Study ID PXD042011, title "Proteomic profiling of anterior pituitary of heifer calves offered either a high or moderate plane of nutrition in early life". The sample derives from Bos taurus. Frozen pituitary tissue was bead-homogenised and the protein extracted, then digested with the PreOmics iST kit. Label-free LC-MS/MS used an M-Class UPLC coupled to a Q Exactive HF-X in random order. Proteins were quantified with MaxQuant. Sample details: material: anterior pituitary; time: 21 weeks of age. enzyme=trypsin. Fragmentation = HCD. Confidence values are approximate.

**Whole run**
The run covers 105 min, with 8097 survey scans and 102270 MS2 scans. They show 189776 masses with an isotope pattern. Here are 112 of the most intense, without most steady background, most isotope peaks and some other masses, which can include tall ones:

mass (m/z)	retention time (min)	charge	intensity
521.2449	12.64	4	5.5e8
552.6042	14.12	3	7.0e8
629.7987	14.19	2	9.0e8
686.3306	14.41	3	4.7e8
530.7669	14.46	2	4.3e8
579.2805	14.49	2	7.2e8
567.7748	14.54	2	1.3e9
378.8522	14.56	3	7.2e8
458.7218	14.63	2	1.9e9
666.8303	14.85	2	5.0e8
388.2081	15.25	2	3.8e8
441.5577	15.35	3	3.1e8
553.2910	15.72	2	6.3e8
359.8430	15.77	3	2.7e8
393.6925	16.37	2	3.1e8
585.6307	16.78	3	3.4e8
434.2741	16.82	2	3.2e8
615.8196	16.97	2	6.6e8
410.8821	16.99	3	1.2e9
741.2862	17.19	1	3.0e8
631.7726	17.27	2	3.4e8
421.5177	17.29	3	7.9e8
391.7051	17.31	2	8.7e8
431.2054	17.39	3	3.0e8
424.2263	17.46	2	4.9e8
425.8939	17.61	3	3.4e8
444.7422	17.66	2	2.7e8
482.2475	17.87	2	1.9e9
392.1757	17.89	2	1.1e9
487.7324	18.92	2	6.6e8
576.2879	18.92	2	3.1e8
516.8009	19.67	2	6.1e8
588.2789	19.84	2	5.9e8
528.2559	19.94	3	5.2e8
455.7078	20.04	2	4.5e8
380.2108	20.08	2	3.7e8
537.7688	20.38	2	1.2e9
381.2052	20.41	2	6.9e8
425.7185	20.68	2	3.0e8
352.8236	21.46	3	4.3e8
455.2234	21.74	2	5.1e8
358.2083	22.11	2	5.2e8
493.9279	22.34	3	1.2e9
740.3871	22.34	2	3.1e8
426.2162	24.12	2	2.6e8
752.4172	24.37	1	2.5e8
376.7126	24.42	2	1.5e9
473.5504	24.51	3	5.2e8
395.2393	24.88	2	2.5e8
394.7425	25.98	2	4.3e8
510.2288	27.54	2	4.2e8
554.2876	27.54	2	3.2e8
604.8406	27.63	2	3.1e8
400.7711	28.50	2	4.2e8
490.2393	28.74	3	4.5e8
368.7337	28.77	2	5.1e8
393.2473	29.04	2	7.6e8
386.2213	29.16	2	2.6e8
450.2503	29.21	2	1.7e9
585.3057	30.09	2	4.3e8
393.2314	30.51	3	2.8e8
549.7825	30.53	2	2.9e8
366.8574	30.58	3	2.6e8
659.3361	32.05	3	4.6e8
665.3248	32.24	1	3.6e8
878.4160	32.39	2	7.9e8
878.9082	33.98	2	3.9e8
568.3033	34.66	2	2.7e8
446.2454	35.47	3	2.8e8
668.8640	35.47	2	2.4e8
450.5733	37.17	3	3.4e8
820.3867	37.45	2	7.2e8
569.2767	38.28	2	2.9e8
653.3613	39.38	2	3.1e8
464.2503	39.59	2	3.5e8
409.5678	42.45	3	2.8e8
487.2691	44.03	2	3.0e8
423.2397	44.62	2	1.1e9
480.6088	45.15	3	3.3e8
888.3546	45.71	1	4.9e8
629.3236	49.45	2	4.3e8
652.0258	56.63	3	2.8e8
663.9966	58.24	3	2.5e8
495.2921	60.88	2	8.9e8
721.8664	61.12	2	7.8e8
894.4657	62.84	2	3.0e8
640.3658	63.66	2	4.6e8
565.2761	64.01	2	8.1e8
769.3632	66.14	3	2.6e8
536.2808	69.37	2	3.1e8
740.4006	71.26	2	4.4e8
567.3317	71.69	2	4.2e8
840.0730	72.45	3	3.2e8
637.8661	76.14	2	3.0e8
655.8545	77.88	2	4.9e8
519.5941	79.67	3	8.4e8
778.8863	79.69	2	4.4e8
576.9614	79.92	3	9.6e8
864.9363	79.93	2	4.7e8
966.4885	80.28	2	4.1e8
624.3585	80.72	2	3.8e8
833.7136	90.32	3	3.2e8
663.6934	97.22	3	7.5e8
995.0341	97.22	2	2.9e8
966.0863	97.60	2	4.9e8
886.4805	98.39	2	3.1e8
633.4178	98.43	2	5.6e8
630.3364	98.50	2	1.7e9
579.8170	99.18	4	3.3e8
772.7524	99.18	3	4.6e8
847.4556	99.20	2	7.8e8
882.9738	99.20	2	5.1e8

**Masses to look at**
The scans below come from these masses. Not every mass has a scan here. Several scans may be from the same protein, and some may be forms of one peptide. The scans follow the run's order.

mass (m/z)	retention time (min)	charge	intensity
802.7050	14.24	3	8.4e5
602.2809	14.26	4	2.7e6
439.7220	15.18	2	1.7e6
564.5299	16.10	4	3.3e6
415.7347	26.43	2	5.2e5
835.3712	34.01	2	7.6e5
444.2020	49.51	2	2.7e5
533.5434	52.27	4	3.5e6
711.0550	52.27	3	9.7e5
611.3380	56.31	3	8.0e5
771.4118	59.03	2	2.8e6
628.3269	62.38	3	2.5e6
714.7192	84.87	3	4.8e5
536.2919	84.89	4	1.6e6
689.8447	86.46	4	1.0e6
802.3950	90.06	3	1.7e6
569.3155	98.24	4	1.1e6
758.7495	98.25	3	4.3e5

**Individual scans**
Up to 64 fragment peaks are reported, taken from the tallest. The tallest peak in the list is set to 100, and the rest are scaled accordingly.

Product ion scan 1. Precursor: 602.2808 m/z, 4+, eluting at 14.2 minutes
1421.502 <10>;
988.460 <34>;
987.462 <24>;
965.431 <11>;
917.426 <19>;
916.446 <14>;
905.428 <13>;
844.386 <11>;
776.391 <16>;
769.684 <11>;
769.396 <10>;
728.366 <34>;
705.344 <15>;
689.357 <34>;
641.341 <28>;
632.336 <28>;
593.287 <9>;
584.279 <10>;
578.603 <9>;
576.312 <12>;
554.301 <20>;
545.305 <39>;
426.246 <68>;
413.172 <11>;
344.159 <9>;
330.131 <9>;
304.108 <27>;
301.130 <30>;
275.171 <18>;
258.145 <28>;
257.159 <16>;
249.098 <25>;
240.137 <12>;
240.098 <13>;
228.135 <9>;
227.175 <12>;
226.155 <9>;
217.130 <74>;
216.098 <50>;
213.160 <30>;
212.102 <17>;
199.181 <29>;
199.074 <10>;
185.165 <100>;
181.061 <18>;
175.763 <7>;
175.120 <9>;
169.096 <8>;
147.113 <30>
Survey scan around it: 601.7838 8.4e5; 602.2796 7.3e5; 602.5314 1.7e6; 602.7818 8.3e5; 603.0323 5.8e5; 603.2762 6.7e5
Match: VLQHYQEC[Carbamidomethyl]DKAEESGSGNVQK
Match confidence: almost certain
Fragment ions:
- a2, 185.165
- y5, 545.305
- y7, 689.357
- y1, 147.113
- b2, 213.160
- y6, 632.336
- y2-NH3, 258.145
- b5, 641.341
- y2, 275.171
- y8, 776.391
- y2-H2O, 257.159
- y9, 905.428
- y20+++, 769.684
- b6, 769.396
- AEE internal, 330.131

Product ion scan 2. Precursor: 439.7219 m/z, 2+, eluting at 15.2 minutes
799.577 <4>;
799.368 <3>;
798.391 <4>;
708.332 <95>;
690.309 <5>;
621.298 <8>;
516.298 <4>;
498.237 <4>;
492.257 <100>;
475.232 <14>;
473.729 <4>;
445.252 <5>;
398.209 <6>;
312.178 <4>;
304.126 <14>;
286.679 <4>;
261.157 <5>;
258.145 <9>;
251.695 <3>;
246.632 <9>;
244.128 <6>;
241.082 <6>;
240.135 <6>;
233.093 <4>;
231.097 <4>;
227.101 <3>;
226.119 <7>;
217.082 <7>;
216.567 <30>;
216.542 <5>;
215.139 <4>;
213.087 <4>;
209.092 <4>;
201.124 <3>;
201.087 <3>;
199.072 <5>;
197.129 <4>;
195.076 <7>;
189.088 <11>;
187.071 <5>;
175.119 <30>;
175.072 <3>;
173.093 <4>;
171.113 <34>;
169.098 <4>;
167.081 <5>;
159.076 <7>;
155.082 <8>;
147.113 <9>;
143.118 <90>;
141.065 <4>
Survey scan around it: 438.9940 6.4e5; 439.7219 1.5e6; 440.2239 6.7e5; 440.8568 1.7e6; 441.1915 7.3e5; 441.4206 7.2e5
Match: AVSEPGYR
Match confidence: highly likely
Fragment ions:
- y4, 492.257
- y6, 708.332
- a2, 143.118
- b2, 171.113
- y1, 175.119
- y4-NH3, 475.232
- SE-CO internal, 189.088
- y4++, 246.632
- b3, 258.145
- y5, 621.298
- PG internal, 155.082
- SE internal, 217.082
- b3-H2O, 240.135
- SE-H2O internal, 199.072
- EP-H2O internal, 209.092
- EP internal, 227.101

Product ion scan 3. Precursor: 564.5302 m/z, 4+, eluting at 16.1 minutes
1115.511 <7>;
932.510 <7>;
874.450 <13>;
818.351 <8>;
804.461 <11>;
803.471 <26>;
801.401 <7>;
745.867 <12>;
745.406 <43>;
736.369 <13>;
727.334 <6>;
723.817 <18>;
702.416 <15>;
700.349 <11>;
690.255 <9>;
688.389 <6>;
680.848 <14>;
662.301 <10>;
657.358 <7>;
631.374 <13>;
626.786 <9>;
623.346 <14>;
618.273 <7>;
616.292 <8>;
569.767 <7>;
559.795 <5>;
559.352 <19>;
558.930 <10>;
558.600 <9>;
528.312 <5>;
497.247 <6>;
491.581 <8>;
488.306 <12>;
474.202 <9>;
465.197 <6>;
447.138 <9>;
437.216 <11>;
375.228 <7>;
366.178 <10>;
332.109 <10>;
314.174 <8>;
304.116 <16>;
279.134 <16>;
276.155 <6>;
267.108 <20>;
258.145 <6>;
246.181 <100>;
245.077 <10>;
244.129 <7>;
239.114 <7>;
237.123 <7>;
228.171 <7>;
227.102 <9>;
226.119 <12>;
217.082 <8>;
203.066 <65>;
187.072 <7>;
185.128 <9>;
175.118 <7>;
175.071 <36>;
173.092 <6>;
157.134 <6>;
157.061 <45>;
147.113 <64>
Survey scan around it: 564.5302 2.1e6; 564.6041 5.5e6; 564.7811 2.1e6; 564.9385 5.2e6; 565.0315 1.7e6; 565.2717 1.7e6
Match: HEVAKPEMSENAETANKIEK
Match confidence: almost certain
Fragment ions:
- y1, 147.113
- y7, 803.471
- b2, 267.108
- y6, 702.416
- y5, 631.374
- b4, 437.216
- b3, 366.178
- b12++, 662.301
- b11++, 626.786
- b10++, 569.767
- a2, 239.114
- b11-NH3++, 618.273
- y8, 932.510
- y2-H2O, 258.145
- y2, 276.155

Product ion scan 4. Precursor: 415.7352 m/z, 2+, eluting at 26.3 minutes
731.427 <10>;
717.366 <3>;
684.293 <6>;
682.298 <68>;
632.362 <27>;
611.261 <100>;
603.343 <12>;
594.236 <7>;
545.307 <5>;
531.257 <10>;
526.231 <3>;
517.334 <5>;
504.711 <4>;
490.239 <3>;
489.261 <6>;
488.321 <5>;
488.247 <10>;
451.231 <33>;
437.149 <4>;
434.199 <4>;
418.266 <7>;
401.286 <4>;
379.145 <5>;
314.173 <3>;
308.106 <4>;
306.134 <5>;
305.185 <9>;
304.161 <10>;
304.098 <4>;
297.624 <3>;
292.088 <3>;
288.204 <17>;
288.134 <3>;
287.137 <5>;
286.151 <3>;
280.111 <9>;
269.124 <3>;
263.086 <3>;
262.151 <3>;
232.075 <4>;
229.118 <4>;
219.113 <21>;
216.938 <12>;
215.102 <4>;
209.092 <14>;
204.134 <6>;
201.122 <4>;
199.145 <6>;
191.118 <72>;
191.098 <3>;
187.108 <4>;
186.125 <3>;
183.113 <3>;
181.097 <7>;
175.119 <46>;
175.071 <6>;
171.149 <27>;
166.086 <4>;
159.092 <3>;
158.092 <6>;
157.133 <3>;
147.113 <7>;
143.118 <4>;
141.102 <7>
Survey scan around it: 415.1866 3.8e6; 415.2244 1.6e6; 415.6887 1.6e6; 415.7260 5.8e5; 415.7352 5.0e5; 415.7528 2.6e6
Match: LDLPSGTK
Match confidence: more likely than not
Fragment ions:
- y3, 305.185
- y1, 147.113
- y5, 489.261
- a2, 201.122
- b2, 229.118
- y7, 717.366

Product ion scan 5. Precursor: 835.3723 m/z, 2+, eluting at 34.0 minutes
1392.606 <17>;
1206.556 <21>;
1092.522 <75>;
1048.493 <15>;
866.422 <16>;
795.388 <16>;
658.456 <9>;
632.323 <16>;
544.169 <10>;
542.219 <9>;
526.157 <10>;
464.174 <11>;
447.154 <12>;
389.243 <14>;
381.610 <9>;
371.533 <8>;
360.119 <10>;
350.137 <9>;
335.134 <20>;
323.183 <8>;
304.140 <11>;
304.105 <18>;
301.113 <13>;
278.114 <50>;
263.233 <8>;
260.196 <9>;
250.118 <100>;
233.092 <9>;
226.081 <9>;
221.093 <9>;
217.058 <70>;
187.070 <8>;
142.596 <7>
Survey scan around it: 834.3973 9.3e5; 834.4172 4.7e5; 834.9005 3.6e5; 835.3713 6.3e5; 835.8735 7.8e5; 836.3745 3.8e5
Match: NYGENPEAYNEELK
Match confidence: almost certain
Fragment ions:
- a2, 250.118
- y9, 1092.522
- b2, 278.114
- y10, 1206.556
- b3, 335.134
- y12, 1392.606
- y7, 866.422
- y6, 795.388
- y5, 632.323
- y3, 389.243
- GEN internal, 301.113
- b4-NH3, 447.154
- b4, 464.174
- y2, 260.196
- YG internal, 221.093
- GE internal, 187.070

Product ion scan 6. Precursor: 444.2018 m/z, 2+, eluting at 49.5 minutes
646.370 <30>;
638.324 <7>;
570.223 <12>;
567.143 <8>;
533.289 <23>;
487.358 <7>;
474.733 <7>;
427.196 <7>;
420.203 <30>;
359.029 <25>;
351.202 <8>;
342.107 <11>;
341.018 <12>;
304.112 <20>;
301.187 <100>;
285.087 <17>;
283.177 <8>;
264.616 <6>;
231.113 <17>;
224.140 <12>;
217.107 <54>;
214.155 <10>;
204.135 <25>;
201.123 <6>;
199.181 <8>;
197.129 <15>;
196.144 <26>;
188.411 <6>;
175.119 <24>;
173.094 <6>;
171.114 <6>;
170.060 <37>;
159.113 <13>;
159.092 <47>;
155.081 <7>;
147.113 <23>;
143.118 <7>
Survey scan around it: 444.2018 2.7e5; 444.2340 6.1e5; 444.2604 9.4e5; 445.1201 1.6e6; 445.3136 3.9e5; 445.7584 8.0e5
Match: EFEMFGK
Match confidence: highly likely
Fragment ions:
- y2, 204.135
- y1, 147.113
- y3, 351.202

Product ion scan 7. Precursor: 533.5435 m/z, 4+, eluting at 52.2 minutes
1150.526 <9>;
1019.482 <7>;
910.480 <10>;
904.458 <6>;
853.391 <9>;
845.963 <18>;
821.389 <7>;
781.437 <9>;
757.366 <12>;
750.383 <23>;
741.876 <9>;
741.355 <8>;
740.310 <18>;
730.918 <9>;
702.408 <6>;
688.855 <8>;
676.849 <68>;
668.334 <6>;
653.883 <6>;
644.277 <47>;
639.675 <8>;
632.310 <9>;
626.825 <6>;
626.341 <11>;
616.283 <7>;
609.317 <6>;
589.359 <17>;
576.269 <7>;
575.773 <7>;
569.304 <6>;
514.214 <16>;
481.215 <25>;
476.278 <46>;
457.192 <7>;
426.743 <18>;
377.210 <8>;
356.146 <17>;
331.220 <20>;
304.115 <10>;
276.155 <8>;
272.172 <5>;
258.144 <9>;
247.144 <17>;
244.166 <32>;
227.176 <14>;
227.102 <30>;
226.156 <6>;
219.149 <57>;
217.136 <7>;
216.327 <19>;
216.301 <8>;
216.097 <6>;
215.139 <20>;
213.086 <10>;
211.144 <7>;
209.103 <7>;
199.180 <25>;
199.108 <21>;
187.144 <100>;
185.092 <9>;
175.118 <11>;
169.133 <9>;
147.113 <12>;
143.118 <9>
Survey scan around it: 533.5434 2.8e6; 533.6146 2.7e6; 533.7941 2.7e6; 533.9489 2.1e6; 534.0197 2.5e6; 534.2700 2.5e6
Match: TLPEETGPELIVVSHTRPR
Match confidence: almost certain
Fragment ions:
- a2, 187.144
- y8++, 476.278
- b2, 215.139
- y7++, 426.743
- y15++, 845.963
- y10++, 589.359
- PEE internal, 356.146
- PEETG internal, 514.214
- y1, 175.118
- y16++, 910.480
- y13++, 730.918
- y14++, 781.437
- y6++, 377.210
- y17+++, 639.675
- PEET internal, 457.192
- y11++, 653.883
- y12++, 702.408
- y2, 272.172
Probable co-eluting peptide: HATGNYIIIMDADLSHHPK (4+), giving y1 147.113, b2 209.103, y2 244.166, b5 481.215, b6 644.277, b7 757.366, y8 904.458, y9 1019.482, y10 1150.526

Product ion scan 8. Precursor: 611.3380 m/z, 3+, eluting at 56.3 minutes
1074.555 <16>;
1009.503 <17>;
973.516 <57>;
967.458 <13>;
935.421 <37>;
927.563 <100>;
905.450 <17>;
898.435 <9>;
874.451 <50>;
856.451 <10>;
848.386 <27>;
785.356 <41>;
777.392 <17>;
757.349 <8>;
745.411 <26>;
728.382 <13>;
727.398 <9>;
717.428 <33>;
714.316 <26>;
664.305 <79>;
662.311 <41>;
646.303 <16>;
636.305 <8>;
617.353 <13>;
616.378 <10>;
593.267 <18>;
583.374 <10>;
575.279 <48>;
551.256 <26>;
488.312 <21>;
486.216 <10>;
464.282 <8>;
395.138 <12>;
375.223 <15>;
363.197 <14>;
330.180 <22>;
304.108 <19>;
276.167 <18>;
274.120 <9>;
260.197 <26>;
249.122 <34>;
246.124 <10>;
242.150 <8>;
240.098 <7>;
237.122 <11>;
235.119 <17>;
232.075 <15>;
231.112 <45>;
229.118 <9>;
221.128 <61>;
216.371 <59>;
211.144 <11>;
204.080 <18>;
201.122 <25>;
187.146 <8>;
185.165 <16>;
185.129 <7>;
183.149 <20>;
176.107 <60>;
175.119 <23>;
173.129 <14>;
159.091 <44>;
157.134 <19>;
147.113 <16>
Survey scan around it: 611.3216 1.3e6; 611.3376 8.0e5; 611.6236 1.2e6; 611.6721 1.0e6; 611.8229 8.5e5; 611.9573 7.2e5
Match: HPASEAAIQPLTQVTLR
Match confidence: almost certain
Fragment ions:
- y8, 927.563
- b7, 664.305
- y6, 717.428
- y1, 175.119
- b6, 593.267
- b2, 235.119
- b9, 905.450
- b8, 777.392
- b7-H2O, 646.303
- y5, 616.378
- y8++, 464.282
Probable co-eluting peptide: FTVEQEIDLK (2+), giving y1 147.113, b2 249.122, y2 260.197, y3 375.223, y4 488.312, y5 617.353, y6 745.411, y7 874.451, y8 973.516

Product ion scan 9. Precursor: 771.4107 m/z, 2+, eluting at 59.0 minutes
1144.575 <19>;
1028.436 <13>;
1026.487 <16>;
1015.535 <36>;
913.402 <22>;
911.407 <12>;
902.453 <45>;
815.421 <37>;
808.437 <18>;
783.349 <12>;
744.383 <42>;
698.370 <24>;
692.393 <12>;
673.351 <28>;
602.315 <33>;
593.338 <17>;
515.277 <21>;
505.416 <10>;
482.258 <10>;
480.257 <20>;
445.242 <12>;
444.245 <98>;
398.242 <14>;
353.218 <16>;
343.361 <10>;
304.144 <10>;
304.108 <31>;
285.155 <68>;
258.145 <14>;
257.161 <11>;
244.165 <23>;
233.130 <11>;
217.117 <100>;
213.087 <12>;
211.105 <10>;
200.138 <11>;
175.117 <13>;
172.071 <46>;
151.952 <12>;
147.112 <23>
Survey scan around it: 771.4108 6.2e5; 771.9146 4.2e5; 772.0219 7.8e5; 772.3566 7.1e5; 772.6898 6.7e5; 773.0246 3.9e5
Match: GNLLELSAAASAPAEK
Match confidence: almost certain
Fragment ions:
- y4, 444.245
- b3, 285.155
- b2, 172.071
- y10, 902.453
- y8, 744.383
- y9, 815.421
- y11, 1015.535
- y6, 602.315
- y7, 673.351
- y1, 147.112
- y5, 515.277
- y12, 1144.575
- b4, 398.242
- y2-H2O, 258.145
- a3, 257.161

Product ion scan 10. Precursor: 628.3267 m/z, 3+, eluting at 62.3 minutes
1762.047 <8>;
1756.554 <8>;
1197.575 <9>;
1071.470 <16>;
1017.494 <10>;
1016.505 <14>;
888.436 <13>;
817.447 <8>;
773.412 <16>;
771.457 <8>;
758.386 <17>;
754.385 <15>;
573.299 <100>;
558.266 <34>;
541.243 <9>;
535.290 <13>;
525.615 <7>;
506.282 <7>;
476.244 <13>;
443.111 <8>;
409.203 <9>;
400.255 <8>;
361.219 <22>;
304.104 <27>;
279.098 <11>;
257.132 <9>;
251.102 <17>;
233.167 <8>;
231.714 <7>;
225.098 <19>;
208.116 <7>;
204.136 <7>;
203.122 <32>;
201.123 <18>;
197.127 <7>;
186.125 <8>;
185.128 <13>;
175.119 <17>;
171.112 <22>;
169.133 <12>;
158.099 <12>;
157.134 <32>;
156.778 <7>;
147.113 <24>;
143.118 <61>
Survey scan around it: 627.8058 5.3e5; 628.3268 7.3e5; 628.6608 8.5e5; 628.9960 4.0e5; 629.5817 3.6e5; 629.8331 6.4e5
Match: KWENPVLGADSLPDSVR
Match confidence: almost certain
Fragment ions:
- y5, 573.299
- b4, 558.266
- y3, 361.219
- y1, 175.119
- y7, 773.412
- b6, 754.385
- y10, 1016.505
- y4, 476.244
- y8, 888.436
- b11, 1197.575
- b4-NH3, 541.243

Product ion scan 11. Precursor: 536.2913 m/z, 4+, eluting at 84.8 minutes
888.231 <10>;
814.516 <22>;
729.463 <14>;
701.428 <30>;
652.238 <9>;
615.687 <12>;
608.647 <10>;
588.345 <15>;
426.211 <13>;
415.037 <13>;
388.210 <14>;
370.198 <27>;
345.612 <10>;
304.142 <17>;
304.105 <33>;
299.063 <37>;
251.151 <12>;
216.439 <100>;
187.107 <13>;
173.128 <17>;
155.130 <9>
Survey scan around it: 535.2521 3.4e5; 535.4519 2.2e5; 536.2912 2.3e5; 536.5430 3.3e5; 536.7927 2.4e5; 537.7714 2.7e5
Match: HLHFVDVDDLHIITQALR
Match confidence: highly likely
Fragment ions:
- y6, 701.428
- b3-H2O, 370.198
- y7, 814.516
- y5, 588.345
- b3, 388.210
- b2, 251.151

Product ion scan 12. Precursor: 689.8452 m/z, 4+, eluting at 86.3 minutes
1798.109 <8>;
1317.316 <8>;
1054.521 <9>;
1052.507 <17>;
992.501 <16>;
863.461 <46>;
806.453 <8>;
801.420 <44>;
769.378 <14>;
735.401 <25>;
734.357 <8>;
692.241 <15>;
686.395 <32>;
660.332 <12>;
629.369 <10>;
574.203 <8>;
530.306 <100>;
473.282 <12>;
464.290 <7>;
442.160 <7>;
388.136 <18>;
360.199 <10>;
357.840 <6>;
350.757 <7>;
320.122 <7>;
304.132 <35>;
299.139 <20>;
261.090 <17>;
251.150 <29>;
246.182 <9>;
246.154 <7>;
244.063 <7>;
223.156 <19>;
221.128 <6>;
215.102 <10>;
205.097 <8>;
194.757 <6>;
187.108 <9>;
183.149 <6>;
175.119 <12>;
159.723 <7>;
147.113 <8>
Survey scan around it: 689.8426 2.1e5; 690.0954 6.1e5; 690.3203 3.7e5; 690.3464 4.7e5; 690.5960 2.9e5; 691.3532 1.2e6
Match: HLVGGERDPMNLFAFGDVDGVGINAR
Match confidence: highly likely
Fragment ions:
- y5, 530.306
- y8, 801.420
- y7, 686.395
- b2, 251.150
- a2, 223.156
- b14++, 769.378
- b12++, 660.332
- y1, 175.119
- y4, 473.282
- y6, 629.369
- y3, 360.199
- DV internal, 215.102
- y11-H2O, 1054.521
- DV-CO internal, 187.108
- FG internal, 205.097
- FGD internal, 320.122
- y2, 246.154

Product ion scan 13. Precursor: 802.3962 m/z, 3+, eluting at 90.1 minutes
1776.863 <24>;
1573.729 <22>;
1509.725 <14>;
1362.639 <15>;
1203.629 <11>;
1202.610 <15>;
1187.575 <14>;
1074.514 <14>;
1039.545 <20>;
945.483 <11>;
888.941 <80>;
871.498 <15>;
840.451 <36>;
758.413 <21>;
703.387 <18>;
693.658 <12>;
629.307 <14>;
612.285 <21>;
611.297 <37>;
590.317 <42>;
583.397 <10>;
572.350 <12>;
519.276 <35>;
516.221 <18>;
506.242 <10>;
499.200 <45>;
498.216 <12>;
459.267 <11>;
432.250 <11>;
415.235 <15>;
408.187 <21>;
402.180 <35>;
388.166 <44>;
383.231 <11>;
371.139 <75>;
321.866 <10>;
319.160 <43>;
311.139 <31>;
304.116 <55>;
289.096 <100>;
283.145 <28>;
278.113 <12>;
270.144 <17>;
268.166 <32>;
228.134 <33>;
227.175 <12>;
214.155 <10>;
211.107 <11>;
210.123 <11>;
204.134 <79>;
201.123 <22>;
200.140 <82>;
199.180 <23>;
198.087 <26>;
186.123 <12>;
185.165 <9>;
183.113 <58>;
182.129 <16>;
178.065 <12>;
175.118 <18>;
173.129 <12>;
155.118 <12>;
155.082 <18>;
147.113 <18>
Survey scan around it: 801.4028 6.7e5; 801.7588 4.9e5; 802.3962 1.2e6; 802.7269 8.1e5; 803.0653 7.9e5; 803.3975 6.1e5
Match: QVC[Carbamidomethyl]QLPGLFC[Carbamidomethyl]YAQHIASIDGK
Match confidence: almost certain
Fragment ions:
- C[Carbamidomethyl]Q internal, 289.096
- a2, 200.140
- y16++, 888.941
- y2, 204.134
- b3-NH3, 371.139
- SI-H2O internal, 183.113
- b4-NH3, 499.200
- b3, 388.166
- y3, 319.160
- y6, 590.317
- b5-H2O, 611.297
- y8, 840.451
- C[Carbamidomethyl]QL internal, 402.180
- y5, 519.276
- b2, 228.134
- LPG internal, 268.166
- y16, 1776.863
- SI internal, 201.123
- b5-NH3, 612.285
- y10, 1039.545
- b4, 516.221
- y1, 147.113
- PG internal, 155.082
- y7, 703.387
- PGLF internal, 415.235
- y12, 1362.639
- y11, 1202.610
- y13, 1509.725
- b5, 629.307
- b4-H2O, 498.216
- SI-CO internal, 173.129
- y2-H2O, 186.123
- y4, 432.250
- b2-NH3, 211.107
- b2-H2O, 210.123
- y17++, 945.483

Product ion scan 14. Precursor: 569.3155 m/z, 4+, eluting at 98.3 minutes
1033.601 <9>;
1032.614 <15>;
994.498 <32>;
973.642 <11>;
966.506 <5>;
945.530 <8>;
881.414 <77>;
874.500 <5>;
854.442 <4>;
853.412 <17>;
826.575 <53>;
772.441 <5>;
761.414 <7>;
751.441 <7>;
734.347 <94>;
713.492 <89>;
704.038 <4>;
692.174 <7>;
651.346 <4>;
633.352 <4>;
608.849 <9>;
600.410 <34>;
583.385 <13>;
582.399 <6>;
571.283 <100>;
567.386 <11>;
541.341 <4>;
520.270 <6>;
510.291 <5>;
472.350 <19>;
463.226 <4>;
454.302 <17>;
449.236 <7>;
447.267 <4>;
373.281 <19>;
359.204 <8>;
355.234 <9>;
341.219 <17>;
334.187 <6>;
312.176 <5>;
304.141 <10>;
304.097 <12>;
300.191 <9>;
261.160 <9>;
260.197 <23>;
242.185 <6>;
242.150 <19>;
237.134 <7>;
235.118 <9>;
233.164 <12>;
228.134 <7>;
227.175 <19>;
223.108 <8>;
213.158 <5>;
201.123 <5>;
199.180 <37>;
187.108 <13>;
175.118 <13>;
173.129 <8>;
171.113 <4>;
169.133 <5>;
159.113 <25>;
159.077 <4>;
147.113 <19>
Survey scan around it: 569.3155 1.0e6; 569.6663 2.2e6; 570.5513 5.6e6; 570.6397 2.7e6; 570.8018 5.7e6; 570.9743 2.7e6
Match: SVLIMDGASALGTIAIQLAHHR
Match confidence: highly likely
Fragment ions:
- a2, 159.113
- y1, 175.118
- b2, 187.108
- y11++, 608.849
- b3, 300.191
- y8, 945.530
- y6, 761.414
- y3, 449.236
- y4, 520.270
- y2, 312.176
- y7, 874.500
- y5, 633.352

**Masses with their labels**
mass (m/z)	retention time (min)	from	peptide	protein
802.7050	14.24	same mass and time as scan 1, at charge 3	VLQHYQEC[Carbamidomethyl]DKAEESGSGNVQK	MTCH2
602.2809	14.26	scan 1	VLQHYQEC[Carbamidomethyl]DKAEESGSGNVQK	MTCH2
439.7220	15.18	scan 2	AVSEPGYR	RHBDD2
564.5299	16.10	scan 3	HEVAKPEMSENAETANKIEK	LIMA1
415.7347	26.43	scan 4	LDLPSGTK (uncertain)	NHLRC2, if the peptide is right
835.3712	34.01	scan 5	NYGENPEAYNEELK	PTPN23
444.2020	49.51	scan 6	EFEMFGK	PTK7
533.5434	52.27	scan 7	TLPEETGPELIVVSHTRPR	VWA1
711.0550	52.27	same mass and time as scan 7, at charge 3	TLPEETGPELIVVSHTRPR	VWA1
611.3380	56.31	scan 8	HPASEAAIQPLTQVTLR	PTK7
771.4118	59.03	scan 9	GNLLELSAAASAPAEK	VWA1
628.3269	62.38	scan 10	KWENPVLGADSLPDSVR	LIMA1
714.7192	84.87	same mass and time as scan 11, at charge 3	HLHFVDVDDLHIITQALR	VWA1
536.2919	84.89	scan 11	HLHFVDVDDLHIITQALR	VWA1
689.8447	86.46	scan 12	HLVGGERDPMNLFAFGDVDGVGINAR	NHLRC2
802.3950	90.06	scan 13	QVC[Carbamidomethyl]QLPGLFC[Carbamidomethyl]YAQHIASIDGK	MTCH2
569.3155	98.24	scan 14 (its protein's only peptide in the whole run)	SVLIMDGASALGTIAIQLAHHR	CRYZL1 (rests on one peptide)
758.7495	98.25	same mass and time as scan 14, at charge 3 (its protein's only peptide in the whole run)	SVLIMDGASALGTIAIQLAHHR	CRYZL1 (rests on one peptide)

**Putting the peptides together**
- Scans 1 and 13: 2 peptides of Mitochondrial carrier homolog 2 (MTCH2, Q9N285). These scans cover residues 47-67 and 91-111 of its 303 residues.
- Scans 3 and 10: 2 peptides of LIM domain and actin binding 1 (LIMA1, E1BDU8). These scans cover residues 75-91 and 170-189 of its 761 residues.
- Scans 6 and 8: 2 peptides of Inactive tyrosine-protein kinase 7 (PTK7, A0AAA9SE56). These scans cover residues 139-155 and 852-858 of its 1076 residues.
- Scans 7, 9 and 11: 3 peptides of von Willebrand factor A domain-containing protein 1 (VWA1, A6QLN9). These scans cover residues 171-204 and 299-317 of its 413 residues.